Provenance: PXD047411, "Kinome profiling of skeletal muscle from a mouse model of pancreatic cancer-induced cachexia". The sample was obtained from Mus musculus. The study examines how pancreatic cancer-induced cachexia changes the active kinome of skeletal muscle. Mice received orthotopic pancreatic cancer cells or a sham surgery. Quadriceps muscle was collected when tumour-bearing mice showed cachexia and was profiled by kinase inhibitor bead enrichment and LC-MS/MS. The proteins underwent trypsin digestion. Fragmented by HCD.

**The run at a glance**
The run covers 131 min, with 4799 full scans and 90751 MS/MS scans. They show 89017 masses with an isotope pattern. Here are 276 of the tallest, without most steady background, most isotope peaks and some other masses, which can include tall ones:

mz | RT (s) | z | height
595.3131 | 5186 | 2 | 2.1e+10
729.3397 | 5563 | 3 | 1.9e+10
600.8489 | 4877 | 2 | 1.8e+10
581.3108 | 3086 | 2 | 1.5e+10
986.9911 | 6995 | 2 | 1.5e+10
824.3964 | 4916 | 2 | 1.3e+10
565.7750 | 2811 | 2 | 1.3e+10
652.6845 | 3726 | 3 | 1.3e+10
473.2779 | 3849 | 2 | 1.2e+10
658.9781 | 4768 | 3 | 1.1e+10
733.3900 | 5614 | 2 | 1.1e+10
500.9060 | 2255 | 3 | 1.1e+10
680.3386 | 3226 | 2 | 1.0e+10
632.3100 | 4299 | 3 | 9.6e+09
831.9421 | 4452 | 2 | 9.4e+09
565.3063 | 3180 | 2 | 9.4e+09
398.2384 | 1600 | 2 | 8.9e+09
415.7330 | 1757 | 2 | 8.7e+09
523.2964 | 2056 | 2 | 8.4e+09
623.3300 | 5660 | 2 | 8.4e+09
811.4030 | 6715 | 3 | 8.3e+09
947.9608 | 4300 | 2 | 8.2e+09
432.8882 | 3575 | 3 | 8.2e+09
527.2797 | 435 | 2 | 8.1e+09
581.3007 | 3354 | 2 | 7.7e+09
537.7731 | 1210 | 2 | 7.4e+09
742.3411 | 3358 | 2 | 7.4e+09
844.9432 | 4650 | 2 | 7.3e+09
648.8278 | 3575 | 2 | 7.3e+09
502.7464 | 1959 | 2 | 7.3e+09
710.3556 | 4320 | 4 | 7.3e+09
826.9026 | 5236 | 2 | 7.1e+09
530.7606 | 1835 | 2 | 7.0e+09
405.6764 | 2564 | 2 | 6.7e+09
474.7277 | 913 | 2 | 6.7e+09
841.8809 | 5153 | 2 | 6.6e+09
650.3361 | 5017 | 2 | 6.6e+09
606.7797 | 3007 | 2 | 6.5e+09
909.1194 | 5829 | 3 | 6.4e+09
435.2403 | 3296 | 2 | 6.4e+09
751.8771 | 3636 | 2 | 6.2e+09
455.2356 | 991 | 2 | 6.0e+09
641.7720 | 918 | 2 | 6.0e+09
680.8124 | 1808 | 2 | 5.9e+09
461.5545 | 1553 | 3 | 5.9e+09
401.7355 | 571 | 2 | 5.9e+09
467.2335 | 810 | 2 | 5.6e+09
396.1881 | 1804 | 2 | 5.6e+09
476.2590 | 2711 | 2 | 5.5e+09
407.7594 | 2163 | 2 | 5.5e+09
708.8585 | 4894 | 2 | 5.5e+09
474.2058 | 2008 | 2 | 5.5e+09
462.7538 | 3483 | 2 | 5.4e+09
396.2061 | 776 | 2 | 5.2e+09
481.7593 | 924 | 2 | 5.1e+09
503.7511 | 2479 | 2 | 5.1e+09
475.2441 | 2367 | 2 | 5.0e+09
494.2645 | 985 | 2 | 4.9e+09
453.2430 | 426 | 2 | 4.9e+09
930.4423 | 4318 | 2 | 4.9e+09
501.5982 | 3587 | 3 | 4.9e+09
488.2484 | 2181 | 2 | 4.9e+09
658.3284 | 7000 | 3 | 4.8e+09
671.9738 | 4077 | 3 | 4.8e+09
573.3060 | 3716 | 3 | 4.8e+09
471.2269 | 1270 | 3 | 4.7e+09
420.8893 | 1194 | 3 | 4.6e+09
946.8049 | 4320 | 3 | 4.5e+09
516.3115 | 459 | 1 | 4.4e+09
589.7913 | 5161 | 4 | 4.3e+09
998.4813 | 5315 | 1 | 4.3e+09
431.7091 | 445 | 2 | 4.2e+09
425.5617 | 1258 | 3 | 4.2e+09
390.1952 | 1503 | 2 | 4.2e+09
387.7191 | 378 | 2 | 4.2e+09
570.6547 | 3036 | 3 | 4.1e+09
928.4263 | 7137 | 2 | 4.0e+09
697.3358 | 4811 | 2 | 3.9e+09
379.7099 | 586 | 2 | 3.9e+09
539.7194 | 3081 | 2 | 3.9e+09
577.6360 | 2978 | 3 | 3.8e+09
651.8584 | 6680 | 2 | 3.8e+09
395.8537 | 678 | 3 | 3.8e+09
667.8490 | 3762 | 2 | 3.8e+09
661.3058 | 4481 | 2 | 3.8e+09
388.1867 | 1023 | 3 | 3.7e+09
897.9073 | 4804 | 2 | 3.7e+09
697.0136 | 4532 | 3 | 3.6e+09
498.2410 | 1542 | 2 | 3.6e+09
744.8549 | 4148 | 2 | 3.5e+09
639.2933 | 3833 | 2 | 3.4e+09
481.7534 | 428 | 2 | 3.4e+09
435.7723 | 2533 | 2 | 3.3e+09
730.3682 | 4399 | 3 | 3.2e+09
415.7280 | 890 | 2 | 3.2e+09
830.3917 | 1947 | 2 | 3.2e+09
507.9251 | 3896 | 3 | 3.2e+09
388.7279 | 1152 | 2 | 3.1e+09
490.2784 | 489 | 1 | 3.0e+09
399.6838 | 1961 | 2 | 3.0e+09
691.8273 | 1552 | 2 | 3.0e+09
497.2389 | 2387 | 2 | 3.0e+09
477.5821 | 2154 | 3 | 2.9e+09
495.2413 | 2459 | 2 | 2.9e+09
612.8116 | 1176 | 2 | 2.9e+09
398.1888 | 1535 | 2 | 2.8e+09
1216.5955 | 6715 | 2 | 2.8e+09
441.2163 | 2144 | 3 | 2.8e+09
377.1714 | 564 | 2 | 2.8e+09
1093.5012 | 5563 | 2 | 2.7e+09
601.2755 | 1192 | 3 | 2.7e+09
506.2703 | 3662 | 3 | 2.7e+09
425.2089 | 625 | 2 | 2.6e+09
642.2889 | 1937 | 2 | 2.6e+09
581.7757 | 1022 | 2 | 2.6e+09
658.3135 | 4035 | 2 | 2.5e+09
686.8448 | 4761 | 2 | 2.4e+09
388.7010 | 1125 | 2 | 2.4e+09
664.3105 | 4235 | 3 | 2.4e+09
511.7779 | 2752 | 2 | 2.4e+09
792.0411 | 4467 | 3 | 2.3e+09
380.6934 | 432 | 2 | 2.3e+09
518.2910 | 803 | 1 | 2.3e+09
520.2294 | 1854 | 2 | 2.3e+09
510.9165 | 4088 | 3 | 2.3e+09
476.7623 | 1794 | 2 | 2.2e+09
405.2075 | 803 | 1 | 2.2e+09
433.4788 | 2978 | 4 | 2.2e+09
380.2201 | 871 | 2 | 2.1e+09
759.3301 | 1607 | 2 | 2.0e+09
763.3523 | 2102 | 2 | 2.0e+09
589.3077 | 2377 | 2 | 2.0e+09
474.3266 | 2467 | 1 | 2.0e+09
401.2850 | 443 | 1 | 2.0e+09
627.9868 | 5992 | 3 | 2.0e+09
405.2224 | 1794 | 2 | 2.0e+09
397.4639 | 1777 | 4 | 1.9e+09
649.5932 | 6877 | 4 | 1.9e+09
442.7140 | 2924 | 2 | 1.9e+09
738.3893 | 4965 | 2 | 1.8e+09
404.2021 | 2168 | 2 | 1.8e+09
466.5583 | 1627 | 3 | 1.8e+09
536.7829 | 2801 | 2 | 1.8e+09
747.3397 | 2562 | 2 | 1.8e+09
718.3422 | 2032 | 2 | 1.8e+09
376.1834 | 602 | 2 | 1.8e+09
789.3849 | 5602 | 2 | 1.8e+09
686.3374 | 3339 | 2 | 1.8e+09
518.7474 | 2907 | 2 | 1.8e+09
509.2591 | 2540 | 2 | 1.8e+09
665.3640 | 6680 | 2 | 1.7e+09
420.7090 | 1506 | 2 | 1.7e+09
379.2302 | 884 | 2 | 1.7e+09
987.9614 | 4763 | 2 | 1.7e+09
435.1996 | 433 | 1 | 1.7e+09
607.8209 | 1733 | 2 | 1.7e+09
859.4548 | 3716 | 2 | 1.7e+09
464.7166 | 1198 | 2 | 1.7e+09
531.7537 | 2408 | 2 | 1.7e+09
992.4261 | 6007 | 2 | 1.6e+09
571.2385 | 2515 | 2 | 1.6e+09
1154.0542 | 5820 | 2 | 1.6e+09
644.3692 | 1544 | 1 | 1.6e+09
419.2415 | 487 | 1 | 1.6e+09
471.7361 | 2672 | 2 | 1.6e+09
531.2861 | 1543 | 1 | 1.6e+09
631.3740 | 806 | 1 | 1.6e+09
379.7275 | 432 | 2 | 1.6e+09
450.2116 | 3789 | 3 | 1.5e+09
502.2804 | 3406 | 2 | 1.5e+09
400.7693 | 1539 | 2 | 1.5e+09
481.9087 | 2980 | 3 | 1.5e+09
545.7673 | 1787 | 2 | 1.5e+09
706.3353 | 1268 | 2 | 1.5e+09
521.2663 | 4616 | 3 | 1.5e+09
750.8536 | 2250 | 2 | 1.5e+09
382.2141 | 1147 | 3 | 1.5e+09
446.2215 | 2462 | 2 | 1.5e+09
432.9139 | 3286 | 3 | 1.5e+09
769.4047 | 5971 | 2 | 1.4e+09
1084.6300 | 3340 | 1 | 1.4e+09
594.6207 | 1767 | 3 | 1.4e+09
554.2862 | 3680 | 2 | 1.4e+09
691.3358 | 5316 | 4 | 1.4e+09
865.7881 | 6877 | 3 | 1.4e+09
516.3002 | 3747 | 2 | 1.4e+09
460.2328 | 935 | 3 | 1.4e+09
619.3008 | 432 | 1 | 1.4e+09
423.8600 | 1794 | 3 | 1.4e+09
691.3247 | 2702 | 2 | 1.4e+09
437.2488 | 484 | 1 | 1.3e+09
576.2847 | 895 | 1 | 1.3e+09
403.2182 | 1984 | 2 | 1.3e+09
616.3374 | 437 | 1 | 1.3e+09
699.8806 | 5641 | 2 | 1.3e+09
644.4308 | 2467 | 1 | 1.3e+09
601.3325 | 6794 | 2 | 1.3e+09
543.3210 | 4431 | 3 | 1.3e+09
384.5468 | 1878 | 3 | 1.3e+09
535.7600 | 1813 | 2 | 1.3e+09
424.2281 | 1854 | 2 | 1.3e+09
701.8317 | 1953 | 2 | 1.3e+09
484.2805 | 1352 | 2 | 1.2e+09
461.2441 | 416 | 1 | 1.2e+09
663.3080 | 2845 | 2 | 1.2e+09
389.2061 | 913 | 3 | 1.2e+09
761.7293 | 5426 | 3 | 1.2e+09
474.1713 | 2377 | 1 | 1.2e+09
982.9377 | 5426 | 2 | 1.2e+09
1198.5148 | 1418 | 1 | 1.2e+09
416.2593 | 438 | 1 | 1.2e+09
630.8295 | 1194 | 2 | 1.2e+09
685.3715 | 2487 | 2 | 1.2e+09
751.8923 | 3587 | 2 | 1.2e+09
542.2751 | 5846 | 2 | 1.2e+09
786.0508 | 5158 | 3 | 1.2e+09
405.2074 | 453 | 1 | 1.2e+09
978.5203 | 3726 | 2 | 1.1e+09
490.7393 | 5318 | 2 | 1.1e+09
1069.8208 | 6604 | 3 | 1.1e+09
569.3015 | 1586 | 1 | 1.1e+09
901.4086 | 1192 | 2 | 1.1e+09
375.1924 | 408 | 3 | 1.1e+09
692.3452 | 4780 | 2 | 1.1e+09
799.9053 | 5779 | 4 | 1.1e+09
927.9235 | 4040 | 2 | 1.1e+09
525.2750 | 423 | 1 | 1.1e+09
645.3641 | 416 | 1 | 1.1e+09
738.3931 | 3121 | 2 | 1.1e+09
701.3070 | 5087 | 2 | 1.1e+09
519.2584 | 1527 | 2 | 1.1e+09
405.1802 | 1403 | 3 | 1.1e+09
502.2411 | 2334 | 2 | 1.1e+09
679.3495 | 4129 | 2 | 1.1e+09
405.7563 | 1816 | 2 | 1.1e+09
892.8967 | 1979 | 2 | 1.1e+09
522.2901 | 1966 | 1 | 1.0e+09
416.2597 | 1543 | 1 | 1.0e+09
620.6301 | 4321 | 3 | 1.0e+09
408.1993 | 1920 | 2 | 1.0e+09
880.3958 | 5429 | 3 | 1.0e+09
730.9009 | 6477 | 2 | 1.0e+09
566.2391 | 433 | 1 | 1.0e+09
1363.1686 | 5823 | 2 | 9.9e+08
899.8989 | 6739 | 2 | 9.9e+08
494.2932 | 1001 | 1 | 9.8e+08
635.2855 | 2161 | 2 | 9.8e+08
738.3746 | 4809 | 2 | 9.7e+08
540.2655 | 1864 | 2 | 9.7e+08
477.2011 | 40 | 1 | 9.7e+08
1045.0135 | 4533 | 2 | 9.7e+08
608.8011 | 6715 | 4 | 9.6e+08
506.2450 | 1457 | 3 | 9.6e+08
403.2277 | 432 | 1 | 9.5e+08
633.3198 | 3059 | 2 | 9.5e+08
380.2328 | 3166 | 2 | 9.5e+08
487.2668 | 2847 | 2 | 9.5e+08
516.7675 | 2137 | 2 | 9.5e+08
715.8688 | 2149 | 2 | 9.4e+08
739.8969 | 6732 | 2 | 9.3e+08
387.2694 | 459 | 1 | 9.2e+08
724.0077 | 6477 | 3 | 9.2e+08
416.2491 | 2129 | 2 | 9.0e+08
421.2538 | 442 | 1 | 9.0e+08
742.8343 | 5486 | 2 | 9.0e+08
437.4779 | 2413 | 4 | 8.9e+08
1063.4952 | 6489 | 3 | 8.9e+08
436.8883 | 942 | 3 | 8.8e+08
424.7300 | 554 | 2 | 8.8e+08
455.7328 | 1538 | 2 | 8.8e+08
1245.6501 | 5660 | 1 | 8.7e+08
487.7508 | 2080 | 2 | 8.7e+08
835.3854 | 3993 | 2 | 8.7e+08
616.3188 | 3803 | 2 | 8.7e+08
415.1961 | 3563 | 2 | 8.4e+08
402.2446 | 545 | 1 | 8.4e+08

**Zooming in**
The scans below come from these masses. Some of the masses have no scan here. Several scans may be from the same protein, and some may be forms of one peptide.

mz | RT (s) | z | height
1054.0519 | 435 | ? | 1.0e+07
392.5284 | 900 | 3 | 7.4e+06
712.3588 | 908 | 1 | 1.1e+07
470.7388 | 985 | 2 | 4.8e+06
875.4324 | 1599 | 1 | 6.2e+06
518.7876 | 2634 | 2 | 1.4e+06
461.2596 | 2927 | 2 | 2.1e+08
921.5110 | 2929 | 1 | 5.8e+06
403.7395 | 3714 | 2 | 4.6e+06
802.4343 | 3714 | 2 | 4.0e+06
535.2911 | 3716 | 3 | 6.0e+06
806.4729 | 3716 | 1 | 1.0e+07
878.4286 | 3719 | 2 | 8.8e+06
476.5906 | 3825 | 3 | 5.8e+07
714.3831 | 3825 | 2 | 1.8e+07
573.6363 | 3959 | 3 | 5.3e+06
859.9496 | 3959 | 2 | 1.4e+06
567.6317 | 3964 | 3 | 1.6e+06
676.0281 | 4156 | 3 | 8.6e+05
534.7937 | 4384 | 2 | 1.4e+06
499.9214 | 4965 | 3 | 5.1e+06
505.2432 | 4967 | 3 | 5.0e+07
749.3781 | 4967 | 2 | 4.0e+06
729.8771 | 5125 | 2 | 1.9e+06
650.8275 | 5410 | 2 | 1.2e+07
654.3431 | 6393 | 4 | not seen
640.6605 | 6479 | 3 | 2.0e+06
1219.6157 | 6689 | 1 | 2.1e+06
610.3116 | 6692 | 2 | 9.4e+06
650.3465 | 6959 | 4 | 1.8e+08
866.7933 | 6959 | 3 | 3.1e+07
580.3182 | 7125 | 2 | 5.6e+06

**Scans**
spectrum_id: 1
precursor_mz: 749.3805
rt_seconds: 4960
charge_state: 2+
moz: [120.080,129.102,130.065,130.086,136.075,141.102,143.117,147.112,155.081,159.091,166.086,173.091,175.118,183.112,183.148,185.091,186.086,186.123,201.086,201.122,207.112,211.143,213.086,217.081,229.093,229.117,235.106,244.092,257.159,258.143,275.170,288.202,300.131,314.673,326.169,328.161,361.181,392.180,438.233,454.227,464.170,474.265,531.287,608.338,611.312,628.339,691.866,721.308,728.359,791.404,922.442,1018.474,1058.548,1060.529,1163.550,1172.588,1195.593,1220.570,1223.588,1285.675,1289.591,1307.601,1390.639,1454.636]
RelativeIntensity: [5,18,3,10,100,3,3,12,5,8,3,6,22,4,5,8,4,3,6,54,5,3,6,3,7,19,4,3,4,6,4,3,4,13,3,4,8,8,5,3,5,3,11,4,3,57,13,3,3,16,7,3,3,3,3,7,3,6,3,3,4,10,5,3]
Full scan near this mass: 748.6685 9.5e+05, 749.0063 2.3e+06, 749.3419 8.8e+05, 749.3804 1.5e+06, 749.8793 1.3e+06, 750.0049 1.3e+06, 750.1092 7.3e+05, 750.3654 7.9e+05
Labelled peaks: 136.075 = immonium Y, 129.102 = y1-H2O, 691.866 = y12^2+, 147.112 = y1, 130.086 = y1-NH3, 185.091 = a2, 1172.588 = y10, 258.143 = y2-NH3, 213.086 = b2, 438.233 = y3, 608.338 = y5, 275.170 = y2, 257.159 = y2-H2O, 1060.529 = b10, 1223.588 = b11, 1285.675 = y11, 326.169 = b3, 1195.593 = a11, 1058.548 = y9
Rank 1: DPLNETVVGLYQK, carrying a sodium ion in place of a proton (+21.982 Da) at an undetermined site (90%)

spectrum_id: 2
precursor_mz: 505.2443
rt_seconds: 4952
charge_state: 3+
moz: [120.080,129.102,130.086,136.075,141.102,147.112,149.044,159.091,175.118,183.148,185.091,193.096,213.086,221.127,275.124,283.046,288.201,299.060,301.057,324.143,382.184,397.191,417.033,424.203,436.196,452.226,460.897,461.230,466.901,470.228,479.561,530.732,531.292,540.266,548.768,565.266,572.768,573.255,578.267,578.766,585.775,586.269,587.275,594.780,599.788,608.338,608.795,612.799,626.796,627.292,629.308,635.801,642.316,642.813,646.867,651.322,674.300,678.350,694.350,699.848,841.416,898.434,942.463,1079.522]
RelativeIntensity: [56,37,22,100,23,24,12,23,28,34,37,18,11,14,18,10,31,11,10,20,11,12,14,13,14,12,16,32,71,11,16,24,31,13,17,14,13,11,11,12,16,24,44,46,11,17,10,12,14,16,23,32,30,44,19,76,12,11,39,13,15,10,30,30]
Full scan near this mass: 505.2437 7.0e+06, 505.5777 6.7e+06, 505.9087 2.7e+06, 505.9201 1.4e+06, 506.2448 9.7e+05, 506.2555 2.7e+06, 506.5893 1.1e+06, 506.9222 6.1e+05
Labelled peaks: 136.075 = immonium Y, 651.322 = y11^2+, 466.901 = y12^3+, 594.780 = y10^2+, 642.813 = y11-NH3^2+, 129.102 = y1-H2O, 185.091 = a2, 642.316 = y11-H2O^2+, 586.269 = y10-NH3^2+, 147.112 = y1, 130.086 = y1-NH3, 608.338 = y5, 585.775 = y10-H2O^2+, 699.848 = y12^2+, 213.086 = b2
Rank 1: DPLNETVVGLYQK + a calcium ion in place of two protons (+37.947 Da) (site open) (40%); or anything else (60%)

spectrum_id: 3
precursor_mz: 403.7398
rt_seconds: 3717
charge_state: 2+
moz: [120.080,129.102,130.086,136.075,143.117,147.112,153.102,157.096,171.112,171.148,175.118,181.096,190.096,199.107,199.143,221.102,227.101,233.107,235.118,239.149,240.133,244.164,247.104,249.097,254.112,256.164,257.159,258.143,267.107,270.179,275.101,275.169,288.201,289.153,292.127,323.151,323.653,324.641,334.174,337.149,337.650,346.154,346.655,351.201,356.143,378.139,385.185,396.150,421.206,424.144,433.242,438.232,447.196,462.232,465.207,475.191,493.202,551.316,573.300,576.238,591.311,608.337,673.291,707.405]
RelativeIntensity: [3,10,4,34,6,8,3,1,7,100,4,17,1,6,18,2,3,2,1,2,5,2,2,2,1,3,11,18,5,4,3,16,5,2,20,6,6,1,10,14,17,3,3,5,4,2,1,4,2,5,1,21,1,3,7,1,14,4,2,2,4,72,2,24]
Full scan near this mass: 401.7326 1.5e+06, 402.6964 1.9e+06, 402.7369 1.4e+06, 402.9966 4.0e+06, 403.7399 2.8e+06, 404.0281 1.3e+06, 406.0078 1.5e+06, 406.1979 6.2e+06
Relative to scan 1, this peptide measures about 691.28 Da lighter. The peaks in common include scan 1's y1, y2, y3 and y5.
Labelled peaks: 171.148 = a2, 608.337 = y5, 136.075 = immonium Y, 707.405 = y6, 438.232 = y3, 292.127 = int(YQ), 199.143 = b2, 258.143 = y2-NH3, 275.169 = y2, 257.159 = y2-H2O, 334.174 = int(GLY), 129.102 = y1-H2O, 147.112 = y1, 171.112 = int(GL), 143.117 = int(GL-CO), 551.316 = y4, 591.311 = y5-NH3, 270.179 = int(VGL), 130.086 = y1-NH3, 256.164 = b3, 462.232 = int(GLYQ), 421.206 = y3-NH3, 433.242 = int(VGLY), 157.096 = int(VG)
Rank 1: VVGLYQK (99%)

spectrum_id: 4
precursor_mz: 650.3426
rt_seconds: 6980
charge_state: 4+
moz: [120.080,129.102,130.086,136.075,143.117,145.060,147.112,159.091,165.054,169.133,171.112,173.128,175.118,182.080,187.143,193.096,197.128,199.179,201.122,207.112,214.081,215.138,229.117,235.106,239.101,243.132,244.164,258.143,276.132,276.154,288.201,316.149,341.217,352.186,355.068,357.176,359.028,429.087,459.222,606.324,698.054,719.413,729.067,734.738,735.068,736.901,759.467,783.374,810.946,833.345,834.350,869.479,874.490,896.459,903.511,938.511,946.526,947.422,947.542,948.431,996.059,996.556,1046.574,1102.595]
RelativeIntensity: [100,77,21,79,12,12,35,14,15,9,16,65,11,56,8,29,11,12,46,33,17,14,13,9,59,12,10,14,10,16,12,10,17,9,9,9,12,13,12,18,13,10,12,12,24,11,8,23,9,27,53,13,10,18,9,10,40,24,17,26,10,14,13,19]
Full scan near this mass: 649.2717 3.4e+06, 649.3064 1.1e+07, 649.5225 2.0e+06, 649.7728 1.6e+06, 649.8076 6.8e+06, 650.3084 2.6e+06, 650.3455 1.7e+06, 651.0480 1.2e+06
Labelled peaks: 120.080 = immonium F, 129.102 = y1-H2O, 946.526 = y16^2+, 147.112 = y1, 130.086 = y1-NH3, 606.324 = y5, 214.081 = b3-H2O, 258.143 = int(VSA), 996.556 = y17^2+ M+1, 698.054 = y18^3+, 1046.574 = y18^2+, 145.060 = b2, 996.059 = y17^2+, 719.413 = y6, 357.176 = int(ENL), 810.946 = y13^2+
Rank 1: GSSFQTVSALFRENLNKLMTNLK (90%)

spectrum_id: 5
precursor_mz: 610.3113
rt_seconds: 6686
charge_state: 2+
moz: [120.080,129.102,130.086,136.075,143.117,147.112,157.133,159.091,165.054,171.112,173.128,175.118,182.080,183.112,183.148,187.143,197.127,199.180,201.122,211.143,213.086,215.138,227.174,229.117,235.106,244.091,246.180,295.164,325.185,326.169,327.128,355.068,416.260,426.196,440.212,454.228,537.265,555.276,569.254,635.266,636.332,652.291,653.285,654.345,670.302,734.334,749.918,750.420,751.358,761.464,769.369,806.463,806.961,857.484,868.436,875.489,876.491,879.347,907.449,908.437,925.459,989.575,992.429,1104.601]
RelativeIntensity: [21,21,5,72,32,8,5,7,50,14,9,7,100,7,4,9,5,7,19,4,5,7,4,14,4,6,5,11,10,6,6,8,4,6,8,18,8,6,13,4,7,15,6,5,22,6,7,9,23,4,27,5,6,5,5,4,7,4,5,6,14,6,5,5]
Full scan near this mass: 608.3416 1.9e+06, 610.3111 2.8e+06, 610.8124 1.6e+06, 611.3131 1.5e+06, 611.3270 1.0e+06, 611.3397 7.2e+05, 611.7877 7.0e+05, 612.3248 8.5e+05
Labelled peaks: 182.080 = y1, 136.075 = immonium Y, 143.117 = int(GL-CO), 769.369 = b7, 751.358 = b7-H2O, 670.302 = b6, 201.122 = int(TV), 454.228 = int(PLNE), 652.291 = b6-H2O, 925.459 = b9, 171.112 = int(GL), 569.254 = b5, 295.164 = y2, 325.185 = int(PLN), 173.128 = int(TV-CO), 440.212 = b4, 183.112 = int(TV-H2O), 555.276 = int(PLNET), 326.169 = b3, 908.437 = b9-NH3, 244.091 = int(NE), 654.345 = int(PLNETV), 213.086 = b2, 868.436 = b8, 907.449 = b9-H2O, 183.148 = int(PL-CO), 211.143 = int(PL)
Rank 1: DPLNETVVGLY (99%)

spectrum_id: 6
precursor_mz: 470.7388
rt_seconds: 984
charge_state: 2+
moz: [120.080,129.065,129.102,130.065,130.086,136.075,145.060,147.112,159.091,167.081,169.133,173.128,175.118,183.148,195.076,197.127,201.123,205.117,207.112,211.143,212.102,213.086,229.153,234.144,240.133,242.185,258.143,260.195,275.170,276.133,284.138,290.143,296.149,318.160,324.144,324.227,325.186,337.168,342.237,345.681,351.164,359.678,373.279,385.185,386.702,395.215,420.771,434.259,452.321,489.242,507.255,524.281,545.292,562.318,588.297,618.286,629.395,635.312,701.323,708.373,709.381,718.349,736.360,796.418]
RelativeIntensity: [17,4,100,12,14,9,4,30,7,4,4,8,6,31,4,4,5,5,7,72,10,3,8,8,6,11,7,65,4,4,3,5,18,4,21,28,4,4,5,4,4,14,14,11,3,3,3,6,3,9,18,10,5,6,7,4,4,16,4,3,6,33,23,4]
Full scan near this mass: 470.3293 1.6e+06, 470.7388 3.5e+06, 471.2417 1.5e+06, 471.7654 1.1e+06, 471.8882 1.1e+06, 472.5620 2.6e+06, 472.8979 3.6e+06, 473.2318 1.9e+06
Labelled peaks: 718.349 = b7-H2O, 736.360 = b7, 507.255 = b5, 120.080 = immonium F, 635.312 = b6, 359.678 = b7-H2O^2+, 489.242 = b5-H2O, 205.117 = y2, 318.160 = b6^2+, 618.286 = b6-NH3
Rank 1: KGSSFQTVS (50%); or anything else (50%)

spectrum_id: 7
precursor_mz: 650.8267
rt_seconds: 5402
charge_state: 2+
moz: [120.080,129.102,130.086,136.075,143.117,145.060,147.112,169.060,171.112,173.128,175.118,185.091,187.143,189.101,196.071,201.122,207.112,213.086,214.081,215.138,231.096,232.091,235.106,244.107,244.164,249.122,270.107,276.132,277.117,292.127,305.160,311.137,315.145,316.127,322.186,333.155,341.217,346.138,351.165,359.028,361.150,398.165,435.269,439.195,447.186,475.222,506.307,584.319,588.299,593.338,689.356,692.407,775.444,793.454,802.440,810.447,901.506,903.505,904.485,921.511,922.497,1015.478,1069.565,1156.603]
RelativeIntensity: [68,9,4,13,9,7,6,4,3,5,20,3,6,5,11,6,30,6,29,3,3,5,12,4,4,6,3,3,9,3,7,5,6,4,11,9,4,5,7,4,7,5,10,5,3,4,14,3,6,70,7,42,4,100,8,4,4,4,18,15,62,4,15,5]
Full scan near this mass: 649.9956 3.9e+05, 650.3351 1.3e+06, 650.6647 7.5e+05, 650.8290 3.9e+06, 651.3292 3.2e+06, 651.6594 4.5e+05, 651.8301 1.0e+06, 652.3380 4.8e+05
Labelled peaks: 793.454 = y7, 593.338 = y5, 120.080 = immonium F, 922.497 = y8, 692.407 = y6, 207.112 = int(SF-CO), 214.081 = b3-H2O, 175.118 = y1, 904.485 = y8-H2O, 1069.565 = y9, 506.307 = y4, 235.106 = int(SF), 322.186 = y2, 435.269 = y3, 277.117 = int(FQ[Deamidated]), 305.160 = y2-NH3, 361.150 = b4-H2O, 145.060 = b2, 249.122 = int(FQ[Deamidated]-CO), 201.122 = int(TV), 213.086 = int(Q[Deamidated]T-H2O), 1156.603 = y10, 232.091 = b3, 173.128 = int(TV-CO), 775.444 = y7-H2O, 231.096 = int(Q[Deamidated]T)
Rank 1: GSSFQ[Deamidated]TVSALFR (98%)

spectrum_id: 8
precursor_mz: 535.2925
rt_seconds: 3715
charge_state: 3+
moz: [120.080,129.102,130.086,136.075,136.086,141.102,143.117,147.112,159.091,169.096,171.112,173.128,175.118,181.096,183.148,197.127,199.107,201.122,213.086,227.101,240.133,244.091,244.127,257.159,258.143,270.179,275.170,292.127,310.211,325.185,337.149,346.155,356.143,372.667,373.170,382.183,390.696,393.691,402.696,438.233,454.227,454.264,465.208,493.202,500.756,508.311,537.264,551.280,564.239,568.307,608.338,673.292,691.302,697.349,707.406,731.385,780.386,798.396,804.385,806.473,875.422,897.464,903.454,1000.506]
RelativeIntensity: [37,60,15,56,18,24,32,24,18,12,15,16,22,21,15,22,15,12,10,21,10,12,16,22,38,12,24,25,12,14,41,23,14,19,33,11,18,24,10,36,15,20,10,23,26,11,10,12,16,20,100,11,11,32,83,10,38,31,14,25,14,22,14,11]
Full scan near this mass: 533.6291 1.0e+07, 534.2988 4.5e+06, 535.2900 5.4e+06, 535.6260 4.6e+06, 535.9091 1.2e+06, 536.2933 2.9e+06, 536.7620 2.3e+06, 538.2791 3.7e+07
Relative to scan 3, the neutral mass is about 797.39 Da heavier. The two peak together, so the shorter may have broken off the longer in the ion source. The peaks in common include scan 3's y1, y2, y3, y5 and y6.
Labelled peaks: 608.338 = y5, 707.406 = y6, 129.102 = y1-H2O, 136.075 = immonium Y, 780.386 = b7-H2O, 258.143 = y2-NH3, 438.233 = y3, 697.349 = b6, 143.117 = int(GL-CO), 798.396 = b7, 806.473 = y7, 292.127 = int(YQ), 147.112 = y1, 275.170 = y2, 257.159 = y2-H2O, 897.464 = b8, 227.101 = b2-NH3, 454.264 = b4, 568.307 = b5, 390.696 = b7-H2O^2+, 244.127 = b2, 173.128 = int(TV-CO), 454.227 = int(PLNE), 130.086 = y1-NH3, 171.112 = int(GL), 325.185 = int(PLN), 201.122 = int(TV), 551.280 = b5-NH3, 270.179 = int(VGL), 244.091 = int(NE), 213.086 = int(DP)
Rank 1: KDPLNETVVGLYQK (99%)

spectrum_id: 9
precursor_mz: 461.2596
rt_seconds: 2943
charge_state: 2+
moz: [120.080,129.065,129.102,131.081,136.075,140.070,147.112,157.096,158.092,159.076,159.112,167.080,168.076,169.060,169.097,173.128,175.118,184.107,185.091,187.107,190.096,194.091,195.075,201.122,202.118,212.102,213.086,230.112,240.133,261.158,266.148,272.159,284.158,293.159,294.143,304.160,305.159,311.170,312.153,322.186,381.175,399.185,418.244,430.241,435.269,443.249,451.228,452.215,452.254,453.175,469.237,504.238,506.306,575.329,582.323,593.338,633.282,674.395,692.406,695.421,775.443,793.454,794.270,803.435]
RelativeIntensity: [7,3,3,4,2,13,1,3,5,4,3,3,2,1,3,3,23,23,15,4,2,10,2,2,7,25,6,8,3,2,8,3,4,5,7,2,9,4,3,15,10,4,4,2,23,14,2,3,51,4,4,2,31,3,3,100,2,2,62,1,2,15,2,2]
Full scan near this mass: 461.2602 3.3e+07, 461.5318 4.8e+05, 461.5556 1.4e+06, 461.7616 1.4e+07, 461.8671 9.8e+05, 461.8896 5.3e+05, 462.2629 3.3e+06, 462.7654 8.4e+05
Relative to scan 7, this peptide measures about 379.13 Da lighter. Recurring here: scan 7's y1, y2, y3, y4, y5, y6 and y7.
Labelled peaks: 593.338 = y5, 692.406 = y6, 452.254 = p-H2O^2+, 506.306 = y4, 212.102 = b2-H2O, 175.118 = y1, 435.269 = y3, 793.454 = y7, 322.186 = y2, 305.159 = y2-NH3, 230.112 = b2, 202.118 = a2, 120.080 = immonium F, 213.086 = b2-NH3, 158.092 = y1-NH3, 311.170 = b3-H2O, 399.185 = b4-NH3, 159.076 = int(SA), 131.081 = int(SA-CO), 469.237 = b5-H2O, 187.107 = int(VS), 418.244 = y3-NH3, 159.112 = int(VS-CO), 173.128 = int(TV-CO), 575.329 = y5-H2O, 272.159 = int(SAL), 169.097 = int(VS-H2O), 582.323 = b6-H2O, 312.153 = b3-NH3, 775.443 = y7-H2O, 674.395 = y6-H2O, 261.158 = int(LF), 201.122 = int(TV)
Rank 1: QTVSALFR (99%)

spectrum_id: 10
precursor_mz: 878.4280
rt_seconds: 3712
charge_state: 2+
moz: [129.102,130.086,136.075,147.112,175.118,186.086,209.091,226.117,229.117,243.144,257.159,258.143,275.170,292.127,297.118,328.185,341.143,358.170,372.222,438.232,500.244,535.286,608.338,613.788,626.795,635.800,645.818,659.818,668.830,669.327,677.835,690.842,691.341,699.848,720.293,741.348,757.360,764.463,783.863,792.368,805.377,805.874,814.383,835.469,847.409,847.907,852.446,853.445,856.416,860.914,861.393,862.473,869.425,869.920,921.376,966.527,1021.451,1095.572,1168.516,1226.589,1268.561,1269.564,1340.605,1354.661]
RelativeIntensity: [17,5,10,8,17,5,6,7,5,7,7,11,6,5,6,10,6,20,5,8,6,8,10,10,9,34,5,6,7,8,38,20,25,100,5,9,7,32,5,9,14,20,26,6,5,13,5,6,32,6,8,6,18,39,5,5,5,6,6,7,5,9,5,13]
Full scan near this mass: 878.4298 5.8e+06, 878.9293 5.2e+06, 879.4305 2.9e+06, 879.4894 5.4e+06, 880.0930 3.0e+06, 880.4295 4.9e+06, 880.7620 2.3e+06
Labelled peaks: 699.848 = y12^2+, 869.920 = p-NH3^2+, 691.341 = y12-NH3^2+, 358.170 = b3, 690.842 = y12-H2O^2+, 805.874 = b14^2+ M+1, 869.425 = p-H2O^2+, 129.102 = y1-H2O, 805.377 = b14^2+, 258.143 = y2-NH3, 136.075 = immonium Y, 608.338 = y5, 741.348 = b13^2+, 147.112 = y1, 438.232 = y3, 243.144 = b2, 757.360 = y13^2+, 257.159 = y2-H2O, 226.117 = b2-NH3, 275.170 = y2, 659.818 = b12^2+, 341.143 = b3-NH3, 292.127 = int(YQ), 130.086 = y1-NH3
Rank 1: NKDPLNETVVGLYQK with a calcium ion in place of two protons (+37.947 Da); the site is not settled (40%); or anything else (60%)

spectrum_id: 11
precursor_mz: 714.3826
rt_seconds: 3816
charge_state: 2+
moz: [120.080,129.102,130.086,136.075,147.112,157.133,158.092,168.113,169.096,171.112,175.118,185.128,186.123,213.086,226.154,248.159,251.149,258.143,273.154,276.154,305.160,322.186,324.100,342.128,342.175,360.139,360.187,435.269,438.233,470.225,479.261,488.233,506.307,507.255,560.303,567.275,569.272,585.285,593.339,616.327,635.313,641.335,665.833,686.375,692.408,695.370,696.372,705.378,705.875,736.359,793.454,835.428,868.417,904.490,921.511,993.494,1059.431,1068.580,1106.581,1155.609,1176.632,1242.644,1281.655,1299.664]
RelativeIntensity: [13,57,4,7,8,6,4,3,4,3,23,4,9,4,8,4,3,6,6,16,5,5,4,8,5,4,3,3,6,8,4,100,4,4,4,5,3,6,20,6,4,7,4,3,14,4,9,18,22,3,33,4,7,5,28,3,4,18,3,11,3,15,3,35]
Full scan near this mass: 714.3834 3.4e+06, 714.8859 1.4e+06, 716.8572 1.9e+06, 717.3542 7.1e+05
Relative to scan 9, the neutral mass is about 506.25 Da heavier. Recurring here: that scan's y1, y2, y3, y4, y5, y6 and y7. Moved by the same mass: that scan's b2 to 736.359 (b7 here).
Labelled peaks: 1299.664 = y12, 793.454 = y7, 921.511 = y8, 175.118 = y1, 705.875 = p-NH3^2+, 593.339 = y5, 1068.580 = y9, 705.378 = p-H2O^2+, 1242.644 = y11, 692.408 = y6, 120.080 = immonium F, 1155.609 = y10, 186.123 = b2, 641.335 = y12-H2O^2+, 157.133 = int(AL-CO), 258.143 = int(VSA), 273.154 = b3, 305.160 = y2-NH3, 904.490 = y8-NH3, 322.186 = y2, 342.175 = b4-H2O, 635.313 = b6, 479.261 = a5, 506.307 = y4, 507.255 = b5, 185.128 = int(AL), 169.096 = b2-NH3, 158.092 = y1-NH3, 835.428 = b8, 736.359 = b7, 435.269 = y3, 360.187 = b4, 1106.581 = b11, 1281.655 = y12-H2O, 993.494 = b10, 168.113 = b2-H2O
Rank 1: KGSSFQTVSALFR (99%)

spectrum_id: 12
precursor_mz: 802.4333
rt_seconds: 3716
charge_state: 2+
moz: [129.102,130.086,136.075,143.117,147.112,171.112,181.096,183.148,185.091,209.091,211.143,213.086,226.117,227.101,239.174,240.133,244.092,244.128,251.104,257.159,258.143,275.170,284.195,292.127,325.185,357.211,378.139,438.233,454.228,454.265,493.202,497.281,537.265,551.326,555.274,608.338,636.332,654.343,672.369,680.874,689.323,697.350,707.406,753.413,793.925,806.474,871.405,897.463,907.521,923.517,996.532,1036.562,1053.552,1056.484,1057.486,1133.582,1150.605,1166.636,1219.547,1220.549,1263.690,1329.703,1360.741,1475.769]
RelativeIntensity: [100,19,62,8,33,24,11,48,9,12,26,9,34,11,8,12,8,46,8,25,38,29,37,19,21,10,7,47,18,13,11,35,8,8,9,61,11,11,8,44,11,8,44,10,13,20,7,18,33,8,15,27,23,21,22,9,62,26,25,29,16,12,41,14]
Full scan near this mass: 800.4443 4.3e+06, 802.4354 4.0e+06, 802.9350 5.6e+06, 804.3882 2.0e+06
The same neutral mass as scan 8, in a different charge state and at about the same time. The peaks in common include that scan's b6, b8, y1, y2, y3, y5, y6 and y7.
Labelled peaks: 129.102 = y1-H2O, 1150.605 = y10, 136.075 = immonium Y, 608.338 = y5, 183.148 = int(PL-CO), 438.233 = y3, 244.128 = b2, 707.406 = y6, 680.874 = y12^2+, 1360.741 = y12, 258.143 = y2-NH3, 226.117 = b2-H2O, 907.521 = y8, 147.112 = y1, 275.170 = y2, 1036.562 = y9, 1166.636 = b11, 211.143 = int(PL), 257.159 = y2-H2O, 171.112 = int(GL), 1053.552 = b10, 325.185 = int(PLN), 806.474 = y7, 292.127 = int(YQ), 130.086 = y1-NH3, 454.228 = int(PLNE), 897.463 = b8, 1263.690 = y11, 996.532 = b9, 1475.769 = y13, 454.265 = b4, 793.925 = p-NH3^2+, 1329.703 = b12, 227.101 = b2-NH3, 654.343 = int(PLNETV), 357.211 = int(TVVG), 185.091 = int(DP-CO), 555.274 = int(PLNET), 213.086 = int(DP), 1133.582 = y10-NH3, 143.117 = int(GL-CO), 697.350 = b6, 244.092 = int(NE)
Rank 1: KDPLNETVVGLYQK (99%)

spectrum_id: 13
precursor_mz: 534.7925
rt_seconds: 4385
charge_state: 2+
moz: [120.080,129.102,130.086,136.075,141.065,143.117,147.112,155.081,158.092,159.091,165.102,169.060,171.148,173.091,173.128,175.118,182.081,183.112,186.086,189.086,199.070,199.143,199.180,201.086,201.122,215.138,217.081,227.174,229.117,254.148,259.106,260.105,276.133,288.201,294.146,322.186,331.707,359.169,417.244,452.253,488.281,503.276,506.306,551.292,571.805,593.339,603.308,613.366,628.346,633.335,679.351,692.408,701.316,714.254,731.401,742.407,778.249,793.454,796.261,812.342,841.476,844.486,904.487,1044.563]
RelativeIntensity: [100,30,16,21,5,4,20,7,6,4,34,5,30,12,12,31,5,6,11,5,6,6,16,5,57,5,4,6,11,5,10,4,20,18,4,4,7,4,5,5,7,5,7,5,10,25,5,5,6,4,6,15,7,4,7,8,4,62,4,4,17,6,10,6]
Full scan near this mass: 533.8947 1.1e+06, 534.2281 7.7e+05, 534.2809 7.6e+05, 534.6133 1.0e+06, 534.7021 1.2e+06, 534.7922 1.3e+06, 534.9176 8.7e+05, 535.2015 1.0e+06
Against scan 9, the neutral mass is about 147.07 Da heavier. Shared peaks include scan 9's y1, y2, y4, y5, y6 and y7.
Labelled peaks: 120.080 = immonium F, 793.454 = y7, 175.118 = y1, 593.339 = y5, 276.133 = b2, 692.408 = y6, 259.106 = b2-NH3, 904.487 = y8-NH3, 506.306 = y4, 158.092 = y1-NH3, 452.253 = y8-H2O^2+, 359.169 = b3-H2O, 322.186 = y2
Rank 1: FQTVSALFR (99%)

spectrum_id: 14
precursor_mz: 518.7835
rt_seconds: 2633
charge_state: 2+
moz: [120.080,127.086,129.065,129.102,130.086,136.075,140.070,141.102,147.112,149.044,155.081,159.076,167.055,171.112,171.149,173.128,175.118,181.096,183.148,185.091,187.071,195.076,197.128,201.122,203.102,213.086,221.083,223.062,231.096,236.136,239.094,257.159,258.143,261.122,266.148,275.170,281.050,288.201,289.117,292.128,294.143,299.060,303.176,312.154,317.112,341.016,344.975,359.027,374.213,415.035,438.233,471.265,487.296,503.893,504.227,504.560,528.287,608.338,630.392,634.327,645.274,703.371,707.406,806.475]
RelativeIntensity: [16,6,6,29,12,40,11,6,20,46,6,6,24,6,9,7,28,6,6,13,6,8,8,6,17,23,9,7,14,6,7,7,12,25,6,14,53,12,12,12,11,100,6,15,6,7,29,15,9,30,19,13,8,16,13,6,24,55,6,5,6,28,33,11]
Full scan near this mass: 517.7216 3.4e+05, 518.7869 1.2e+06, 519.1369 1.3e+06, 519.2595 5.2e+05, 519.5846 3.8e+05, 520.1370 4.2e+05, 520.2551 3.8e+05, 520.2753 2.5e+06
Relative to scan 3, this peptide measures about 230.09 Da heavier. Recurring here: scan 3's y1, y2, y3, y5 and y6.
Labelled peaks: 608.338 = y5, 136.075 = immonium Y, 707.406 = y6, 129.102 = y1-H2O, 213.086 = b2-H2O, 147.112 = y1, 438.233 = y3, 203.102 = a2, 312.154 = b3-H2O, 275.170 = y2, 231.096 = b2, 130.086 = y1-NH3, 258.143 = y2-NH3, 806.475 = y7, 257.159 = y2-H2O
Rank 1: ETVVGLYQK (99%)

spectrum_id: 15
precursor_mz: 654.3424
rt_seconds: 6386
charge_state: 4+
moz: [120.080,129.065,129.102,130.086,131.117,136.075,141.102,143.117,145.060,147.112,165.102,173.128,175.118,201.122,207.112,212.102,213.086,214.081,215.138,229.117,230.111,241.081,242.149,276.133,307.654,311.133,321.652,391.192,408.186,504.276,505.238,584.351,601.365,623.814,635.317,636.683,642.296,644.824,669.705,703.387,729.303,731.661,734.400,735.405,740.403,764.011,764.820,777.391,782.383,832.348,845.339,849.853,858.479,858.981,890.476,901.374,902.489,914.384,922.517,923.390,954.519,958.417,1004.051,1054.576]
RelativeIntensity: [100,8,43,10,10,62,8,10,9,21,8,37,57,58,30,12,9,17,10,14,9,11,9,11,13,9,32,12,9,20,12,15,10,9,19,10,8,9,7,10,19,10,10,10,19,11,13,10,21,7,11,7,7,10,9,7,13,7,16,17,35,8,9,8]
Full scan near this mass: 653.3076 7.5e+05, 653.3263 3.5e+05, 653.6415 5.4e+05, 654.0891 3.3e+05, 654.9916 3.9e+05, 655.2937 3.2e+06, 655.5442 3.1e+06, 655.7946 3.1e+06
Compared with scan 4, the neutral mass is about 16.00 Da heavier. Shared peaks include that scan's b2 and y1. Moved by the same mass, divided by the ion's charge: that scan's y6 to 735.405, y16^2+ to 954.519, y17^2+ to 1004.051, y18^2+ to 1054.576, y18^3+ to 703.387.
Labelled peaks: 120.080 = immonium F, 129.102 = y1-H2O, 954.519 = y16^2+, 147.112 = y1, 214.081 = b3-H2O, 922.517 = y16-CH4SO^2+, 902.489 = y15-NH3^2+, 735.405 = y6, 130.086 = y1-NH3, 703.387 = y18^3+, 636.683 = y16^3+, 145.060 = b2, 1004.051 = y17^2+, 1054.576 = y18^2+, 669.705 = y17^3+
Rank 1: GSSFQTVSALFRENLNKLM[Oxidation]TNLK (90%)

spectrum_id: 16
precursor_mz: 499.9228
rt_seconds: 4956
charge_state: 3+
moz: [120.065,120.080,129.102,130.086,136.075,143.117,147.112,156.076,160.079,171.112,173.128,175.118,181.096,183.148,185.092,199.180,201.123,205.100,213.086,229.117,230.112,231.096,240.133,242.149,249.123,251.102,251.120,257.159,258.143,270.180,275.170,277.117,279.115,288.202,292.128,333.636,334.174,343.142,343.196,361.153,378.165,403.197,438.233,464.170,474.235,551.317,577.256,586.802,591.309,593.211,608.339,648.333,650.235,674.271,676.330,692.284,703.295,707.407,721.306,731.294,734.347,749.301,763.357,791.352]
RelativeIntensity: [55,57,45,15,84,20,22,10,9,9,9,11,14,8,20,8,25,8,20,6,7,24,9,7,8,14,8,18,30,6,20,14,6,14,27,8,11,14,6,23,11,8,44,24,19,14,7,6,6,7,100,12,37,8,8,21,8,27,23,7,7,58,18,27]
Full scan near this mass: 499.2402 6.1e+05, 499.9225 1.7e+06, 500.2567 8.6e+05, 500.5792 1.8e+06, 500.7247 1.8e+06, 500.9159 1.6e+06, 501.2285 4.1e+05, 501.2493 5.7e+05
The same neutral mass as scan 1, in a different charge state and at about the same time. The peaks in common include that scan's b2, y1, y2, y3 and y5.
Labelled peaks: 608.339 = y5, 136.075 = immonium Y, 129.102 = y1-H2O, 438.233 = y3, 258.143 = y2-NH3, 707.407 = y6, 791.352 = b7, 147.112 = y1, 692.284 = b6, 275.170 = y2, 185.092 = a2, 213.086 = b2, 257.159 = y2-H2O, 763.357 = a7, 130.086 = y1-NH3, 551.317 = y4, 334.174 = int(GLY), 676.330 = int(PLNE[Cation:Na]TV), 674.271 = b6-H2O, 577.256 = int(PLNE[Cation:Na]T), 586.802 = y10^2+, 270.180 = int(VGL), 591.309 = y5-NH3
Rank 1: DPLNETVVGLYQK + a sodium ion in place of a proton (+21.982 Da) (site open) (90%)

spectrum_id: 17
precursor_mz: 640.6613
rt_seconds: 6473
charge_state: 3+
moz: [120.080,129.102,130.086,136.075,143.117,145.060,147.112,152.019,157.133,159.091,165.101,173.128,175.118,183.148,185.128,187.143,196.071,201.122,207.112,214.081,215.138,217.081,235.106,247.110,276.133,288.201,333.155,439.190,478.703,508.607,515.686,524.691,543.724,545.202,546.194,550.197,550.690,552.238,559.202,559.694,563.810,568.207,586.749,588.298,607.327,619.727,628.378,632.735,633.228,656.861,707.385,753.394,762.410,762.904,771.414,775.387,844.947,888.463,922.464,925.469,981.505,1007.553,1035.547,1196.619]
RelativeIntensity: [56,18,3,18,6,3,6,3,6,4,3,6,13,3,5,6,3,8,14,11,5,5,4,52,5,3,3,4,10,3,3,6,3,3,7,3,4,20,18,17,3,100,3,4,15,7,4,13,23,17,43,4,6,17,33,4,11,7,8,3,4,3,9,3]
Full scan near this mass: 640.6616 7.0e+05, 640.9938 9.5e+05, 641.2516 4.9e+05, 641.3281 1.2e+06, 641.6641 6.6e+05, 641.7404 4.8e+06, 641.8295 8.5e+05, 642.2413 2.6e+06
Against scan 4, the neutral mass is about 678.38 Da lighter. Shared peaks include that scan's b2 and y1. Moved by the same mass, divided by the ion's charge: that scan's y16^2+ to 607.327 (y10^2+ here), y17^2+ to 656.861 (y11^2+ here), y18^2+ to 707.385 (y12^2+ here).
Labelled peaks: 120.080 = immonium F, 707.385 = y12^2+, 771.414 = y13^2+, 129.102 = y1-H2O, 762.904 = y13-NH3^2+, 656.861 = y11^2+, 607.327 = y10^2+, 844.947 = y14^2+, 214.081 = b3-H2O, 888.463 = y15^2+, 147.112 = y1, 762.410 = y13-H2O^2+, 130.086 = y1-NH3, 145.060 = b2, 925.469 = y7-NH3, 563.810 = y9^2+, 1196.619 = y10-NH3
Rank 1: GSSFQTVSALFRENLNK + a sodium ion in place of a proton (+21.982 Da) (site open) (90%)

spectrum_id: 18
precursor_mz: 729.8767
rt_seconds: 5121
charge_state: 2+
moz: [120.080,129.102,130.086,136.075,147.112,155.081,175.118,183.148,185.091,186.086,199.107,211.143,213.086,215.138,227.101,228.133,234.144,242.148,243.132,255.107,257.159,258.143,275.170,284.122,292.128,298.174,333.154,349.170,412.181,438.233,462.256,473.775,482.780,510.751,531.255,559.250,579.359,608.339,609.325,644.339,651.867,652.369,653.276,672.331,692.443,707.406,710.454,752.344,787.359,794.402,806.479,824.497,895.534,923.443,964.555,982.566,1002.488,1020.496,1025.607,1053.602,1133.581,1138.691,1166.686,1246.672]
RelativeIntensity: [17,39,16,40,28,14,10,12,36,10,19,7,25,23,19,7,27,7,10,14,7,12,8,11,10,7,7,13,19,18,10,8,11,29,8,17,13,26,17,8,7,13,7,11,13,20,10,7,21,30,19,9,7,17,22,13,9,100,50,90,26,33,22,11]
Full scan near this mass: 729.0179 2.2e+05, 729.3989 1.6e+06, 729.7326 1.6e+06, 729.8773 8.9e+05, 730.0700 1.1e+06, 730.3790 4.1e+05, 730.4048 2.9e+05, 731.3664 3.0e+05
Against scan 1, this peptide measures about 39.01 Da lighter. Recurring here: scan 1's b2, y1, y2, y3 and y5. Shifted by that mass: scan 1's y10 to 1133.581, y11 to 1246.672.
Labelled peaks: 136.075 = immonium Y, 129.102 = y1-H2O, 185.091 = a2, 147.112 = y1, 1133.581 = y10, 608.339 = y5, 213.086 = b2, 707.406 = y6, 806.479 = y7, 438.233 = y3, 130.086 = y1-NH3, 258.143 = y2-NH3, 1246.672 = y11, 275.170 = y2, 653.276 = b6, 752.344 = b7, 257.159 = y2-H2O, 298.174 = a3
Rank 1: DPLN[Ammonia-loss]ETVVGLYQK (70%); or anything else (30%)

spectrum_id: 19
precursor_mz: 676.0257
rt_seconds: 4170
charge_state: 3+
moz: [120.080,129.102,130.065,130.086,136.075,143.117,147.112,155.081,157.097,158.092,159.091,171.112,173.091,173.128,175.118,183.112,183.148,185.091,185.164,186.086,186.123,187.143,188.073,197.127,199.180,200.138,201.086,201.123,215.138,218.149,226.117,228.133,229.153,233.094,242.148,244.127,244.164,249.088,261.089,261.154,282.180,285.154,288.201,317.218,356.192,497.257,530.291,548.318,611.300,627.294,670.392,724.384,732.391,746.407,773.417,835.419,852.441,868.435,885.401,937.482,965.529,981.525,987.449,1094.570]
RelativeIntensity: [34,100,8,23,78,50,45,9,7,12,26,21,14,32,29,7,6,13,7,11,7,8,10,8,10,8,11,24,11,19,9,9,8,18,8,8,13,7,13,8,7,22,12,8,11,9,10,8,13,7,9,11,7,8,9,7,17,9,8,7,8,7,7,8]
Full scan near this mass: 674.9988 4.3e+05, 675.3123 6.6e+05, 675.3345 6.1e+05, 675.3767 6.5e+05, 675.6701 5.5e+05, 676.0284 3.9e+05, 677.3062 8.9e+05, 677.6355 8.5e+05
Compared with scan 11, this peptide measures about 598.30 Da heavier. Shared peaks include that scan's b2 and b8. Moved by the same mass: scan 11's y1 to 773.417 (y6 here).
Labelled peaks: 129.102 = y1-H2O, 147.112 = y1, 120.080 = immonium F, 130.086 = y1-NH3, 497.257 = b10^2+, 773.417 = y6, 261.154 = y2, 244.127 = y2-NH3, 835.419 = b8, 186.123 = b2
Rank 1: KGSSFQTVSALFRENLNK (90%)

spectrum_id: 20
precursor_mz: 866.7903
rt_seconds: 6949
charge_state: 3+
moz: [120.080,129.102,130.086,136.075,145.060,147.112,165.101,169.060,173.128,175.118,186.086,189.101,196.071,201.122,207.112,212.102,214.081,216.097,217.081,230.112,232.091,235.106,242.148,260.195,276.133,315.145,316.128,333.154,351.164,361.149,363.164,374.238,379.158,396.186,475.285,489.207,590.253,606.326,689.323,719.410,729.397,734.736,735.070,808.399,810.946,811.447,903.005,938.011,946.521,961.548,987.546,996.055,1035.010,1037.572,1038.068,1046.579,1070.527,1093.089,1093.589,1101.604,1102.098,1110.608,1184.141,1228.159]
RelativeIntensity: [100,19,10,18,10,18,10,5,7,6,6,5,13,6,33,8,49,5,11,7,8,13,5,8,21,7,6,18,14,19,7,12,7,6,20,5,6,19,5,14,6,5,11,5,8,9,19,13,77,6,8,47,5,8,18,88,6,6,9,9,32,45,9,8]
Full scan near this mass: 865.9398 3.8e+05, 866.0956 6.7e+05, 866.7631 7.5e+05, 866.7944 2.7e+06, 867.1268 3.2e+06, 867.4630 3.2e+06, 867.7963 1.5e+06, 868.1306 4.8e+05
The same neutral mass as scan 4, at another charge. Shared peaks include scan 4's b2, y1, y5, y6, y13^2+, y16^2+, y17^2+ and y18^2+.
Labelled peaks: 120.080 = immonium F, 1046.579 = y18^2+, 946.521 = y16^2+, 214.081 = b3-H2O, 996.055 = y17^2+, 1110.608 = y19^2+, 207.112 = int(SF-CO), 1102.098 = y19-NH3^2+, 276.133 = int(FQ), 475.285 = y4, 361.149 = b4-H2O, 129.102 = y1-H2O, 606.326 = y5, 903.005 = y15^2+, 147.112 = y1, 1038.068 = y18-NH3^2+, 719.410 = y6, 351.164 = a4, 938.011 = y16-NH3^2+, 235.106 = int(SF), 374.238 = y3, 145.060 = b2, 130.086 = y1-NH3, 1101.604 = y19-H2O^2+, 811.447 = y13^2+ M+1, 1184.141 = y20^2+, 987.546 = y17-NH3^2+, 810.946 = y13^2+, 1037.572 = y18-H2O^2+, 232.091 = b3, 260.195 = y2, 212.102 = int(QT-H2O), 379.158 = b4, 173.128 = int(TV-CO), 230.112 = int(QT), 363.164 = int(SFQ), 961.548 = y8, 201.122 = int(TV), 590.253 = b6-H2O, 216.097 = int(TN), 689.323 = b7-H2O, 489.207 = b5-H2O
Rank 1: GSSFQTVSALFRENLNKLMTNLK (99%)

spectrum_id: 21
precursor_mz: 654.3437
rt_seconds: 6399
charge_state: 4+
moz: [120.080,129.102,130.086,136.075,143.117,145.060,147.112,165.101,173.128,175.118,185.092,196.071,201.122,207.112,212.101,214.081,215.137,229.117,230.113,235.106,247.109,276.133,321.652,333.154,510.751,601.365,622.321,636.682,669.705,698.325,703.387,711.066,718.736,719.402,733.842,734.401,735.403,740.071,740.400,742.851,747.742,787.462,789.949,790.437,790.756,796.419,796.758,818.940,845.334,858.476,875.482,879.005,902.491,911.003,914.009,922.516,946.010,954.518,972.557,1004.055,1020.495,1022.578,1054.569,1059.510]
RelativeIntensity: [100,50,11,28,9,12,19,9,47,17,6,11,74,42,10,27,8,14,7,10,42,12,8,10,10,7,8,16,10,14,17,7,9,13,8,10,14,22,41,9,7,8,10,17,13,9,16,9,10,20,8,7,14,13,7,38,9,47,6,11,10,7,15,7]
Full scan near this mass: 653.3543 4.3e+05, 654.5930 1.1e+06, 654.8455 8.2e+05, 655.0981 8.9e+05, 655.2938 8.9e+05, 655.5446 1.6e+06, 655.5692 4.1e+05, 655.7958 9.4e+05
Same precursor as scan 15 and at about the same time. Shared peaks include scan 15's y1, y6, y16^2+, y16^3+, y17^2+, y17^3+, y18^2+ and y18^3+.
Labelled peaks: 120.080 = immonium F, 129.102 = y1-H2O, 954.518 = y16^2+, 922.516 = y16-CH4SO^2+, 214.081 = b3-H2O, 147.112 = y1, 703.387 = y18^3+, 636.682 = y16^3+, 1054.569 = y18^2+, 735.403 = y6, 902.491 = y15-NH3^2+, 911.003 = y15^2+, 145.060 = b2, 1004.055 = y17^2+, 130.086 = y1-NH3, 669.705 = y17^3+, 946.010 = y16-NH3^2+, 818.940 = y13^2+, 875.482 = y14^2+, 622.321 = y5, 1022.578 = y18-CH4SO^2+, 879.005 = y15-CH4SO^2+
Rank 1: GSSFQTVSALFRENLNKLM[Oxidation]TNLK (90%)

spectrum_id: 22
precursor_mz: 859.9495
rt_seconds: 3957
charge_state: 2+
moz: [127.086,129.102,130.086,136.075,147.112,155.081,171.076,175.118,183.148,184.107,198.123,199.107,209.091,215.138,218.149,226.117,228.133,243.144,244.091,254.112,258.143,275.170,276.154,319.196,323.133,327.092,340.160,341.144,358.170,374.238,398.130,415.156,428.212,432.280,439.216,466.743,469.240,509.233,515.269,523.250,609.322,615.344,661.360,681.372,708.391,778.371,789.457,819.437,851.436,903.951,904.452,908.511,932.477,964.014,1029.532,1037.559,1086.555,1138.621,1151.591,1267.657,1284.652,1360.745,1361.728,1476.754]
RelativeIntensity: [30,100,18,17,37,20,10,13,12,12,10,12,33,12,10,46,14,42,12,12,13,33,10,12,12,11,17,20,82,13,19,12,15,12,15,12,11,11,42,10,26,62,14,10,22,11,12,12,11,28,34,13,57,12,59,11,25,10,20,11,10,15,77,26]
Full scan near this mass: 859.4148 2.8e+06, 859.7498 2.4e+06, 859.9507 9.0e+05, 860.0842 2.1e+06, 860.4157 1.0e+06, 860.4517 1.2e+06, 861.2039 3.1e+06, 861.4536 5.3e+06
Labelled peaks: 129.102 = y1-H2O, 358.170 = b3, 1361.728 = y12, 226.117 = b2-NH3, 243.144 = b2, 147.112 = y1, 1476.754 = y13, 609.322 = y5, 708.391 = y6, 1151.591 = y10, 341.144 = b3-NH3, 130.086 = y1-NH3, 340.160 = b3-H2O, 136.075 = immonium Y, 439.216 = y3, 258.143 = y2-H2O, 908.511 = y8, 851.436 = p-NH3^2+, 1037.559 = y9, 276.154 = y2, 681.372 = y12^2+
Rank 1: NKDPLNETVVGLYQ[Deamidated]K (98%)

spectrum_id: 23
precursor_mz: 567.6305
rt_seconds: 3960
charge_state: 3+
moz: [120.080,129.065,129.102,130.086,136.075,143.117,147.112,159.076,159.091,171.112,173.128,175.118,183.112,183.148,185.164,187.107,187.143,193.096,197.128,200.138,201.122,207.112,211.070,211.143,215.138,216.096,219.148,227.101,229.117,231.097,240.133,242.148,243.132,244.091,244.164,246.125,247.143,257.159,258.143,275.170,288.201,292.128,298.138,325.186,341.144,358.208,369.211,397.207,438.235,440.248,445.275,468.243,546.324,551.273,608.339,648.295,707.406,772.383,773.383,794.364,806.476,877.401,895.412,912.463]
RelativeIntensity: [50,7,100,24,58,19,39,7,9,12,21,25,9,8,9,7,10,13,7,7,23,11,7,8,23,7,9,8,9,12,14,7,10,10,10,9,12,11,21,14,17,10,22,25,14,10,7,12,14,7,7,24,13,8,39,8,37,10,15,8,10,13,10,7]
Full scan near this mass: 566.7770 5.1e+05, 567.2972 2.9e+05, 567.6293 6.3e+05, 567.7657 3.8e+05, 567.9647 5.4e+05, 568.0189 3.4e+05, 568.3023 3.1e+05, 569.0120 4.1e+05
Relative to scan 8, the neutral mass is about 97.01 Da heavier. Recurring here: that scan's y1, y2, y3, y5, y6 and y7. Shifted by that mass: that scan's b2 to 341.144 (b3 here), b6 to 794.364 (b7 here), b7 to 895.412 (b8 here).
Labelled peaks: 129.102 = y1-H2O, 136.075 = immonium Y, 147.112 = y1, 608.339 = y5, 707.406 = y6, 325.186 = int(PLN), 130.086 = y1-NH3, 258.143 = y2-NH3, 438.235 = y3, 341.144 = b3, 275.170 = y2, 877.401 = b8-H2O, 257.159 = y2-H2O, 806.476 = y7, 895.412 = b8, 794.364 = b7, 648.295 = b6-NH3
Rank 1: N[Ammonia-loss]KDPLNETVVGLYQK (65%); or NKDPLN[Ammonia-loss]ETVVGLYQK (5%); or anything else (30%)
Localization is not certain.

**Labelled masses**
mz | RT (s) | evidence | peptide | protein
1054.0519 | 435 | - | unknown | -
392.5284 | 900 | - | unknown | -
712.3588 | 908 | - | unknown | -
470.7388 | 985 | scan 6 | KGSSFQTVS (only a guess) | Myh4 (or a close relative), if the peptide is right
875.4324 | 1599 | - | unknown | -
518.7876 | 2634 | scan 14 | ETVVGLYQK | Myh4 (or a close relative)
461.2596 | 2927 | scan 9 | QTVSALFR | Myh4 (or a close relative)
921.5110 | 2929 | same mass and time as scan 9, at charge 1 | QTVSALFR | Myh4 (or a close relative)
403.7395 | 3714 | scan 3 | VVGLYQK | Myh4 (or a close relative)
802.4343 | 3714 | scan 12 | KDPLNETVVGLYQK | Myh4 (or a close relative)
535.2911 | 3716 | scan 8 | KDPLNETVVGLYQK | Myh4 (or a close relative)
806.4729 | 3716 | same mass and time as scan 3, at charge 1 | VVGLYQK | Myh4 (or a close relative)
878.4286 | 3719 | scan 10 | NKDPLNETVVGLYQK and a calcium ion in place of two protons (+37.947 Da), position not fixed by the fragments (only a guess) | Myh4 (or a close relative), if the peptide is right
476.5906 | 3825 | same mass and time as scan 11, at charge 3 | KGSSFQTVSALFR | Myh4 (or a close relative)
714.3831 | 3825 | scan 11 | KGSSFQTVSALFR | Myh4 (or a close relative)
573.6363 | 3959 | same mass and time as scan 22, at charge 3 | NKDPLNETVVGLYQ[Deamidated]K | Myh4 (or a close relative)
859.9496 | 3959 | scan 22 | NKDPLNETVVGLYQ[Deamidated]K | Myh4 (or a close relative)
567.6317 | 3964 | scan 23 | N[Ammonia-loss]KDPLNETVVGLYQK (uncertain) | Myh4 (or a close relative), if the peptide is right
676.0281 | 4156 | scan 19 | KGSSFQTVSALFRENLNK | Myh4 (or a close relative)
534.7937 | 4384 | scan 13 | FQTVSALFR | Myh4 (or a close relative)
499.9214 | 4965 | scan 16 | DPLNETVVGLYQK plus a sodium ion in place of a proton (+21.982 Da), site not determined | Myh4 (or a close relative)
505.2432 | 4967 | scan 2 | DPLNETVVGLYQK with a calcium ion in place of two protons (+37.947 Da); the site is not settled (only a guess) | Myh4 (or a close relative), if the peptide is right
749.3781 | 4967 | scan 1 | DPLNETVVGLYQK and a sodium ion in place of a proton (+21.982 Da), position not fixed by the fragments | Myh4 (or a close relative)
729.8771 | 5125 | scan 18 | DPLN[Ammonia-loss]ETVVGLYQK (uncertain) | Myh4 (or a close relative), if the peptide is right
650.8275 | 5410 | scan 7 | GSSFQ[Deamidated]TVSALFR | Myh4 (or a close relative)
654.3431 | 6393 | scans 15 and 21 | GSSFQTVSALFRENLNKLM[Oxidation]TNLK | Myh4
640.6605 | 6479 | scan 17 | GSSFQTVSALFRENLNK with a sodium ion in place of a proton (+21.982 Da); the site is not settled | Myh4 (or a close relative)
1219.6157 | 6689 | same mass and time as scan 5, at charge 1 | DPLNETVVGLY | Myh4 (or a close relative)
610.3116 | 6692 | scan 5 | DPLNETVVGLY | Myh4 (or a close relative)
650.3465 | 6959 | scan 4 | GSSFQTVSALFRENLNKLMTNLK | Myh4
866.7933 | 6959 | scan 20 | GSSFQTVSALFRENLNKLMTNLK | Myh4
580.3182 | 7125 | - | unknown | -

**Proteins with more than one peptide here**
- Scans 1, 3, 4, 5, 7, 8, 9, 11, 12, 13, 14, 15, 16, 17, 19, 20, 21 and 22: 13 peptides of Myosin-4 (Myh4, Q5SX39). These scans cover residues 600-614 and 644-667 of its 1939 residues. 12 of the peptides could also come from a close relative. Scans 2, 6, 10, 18 and 23 may belong here too.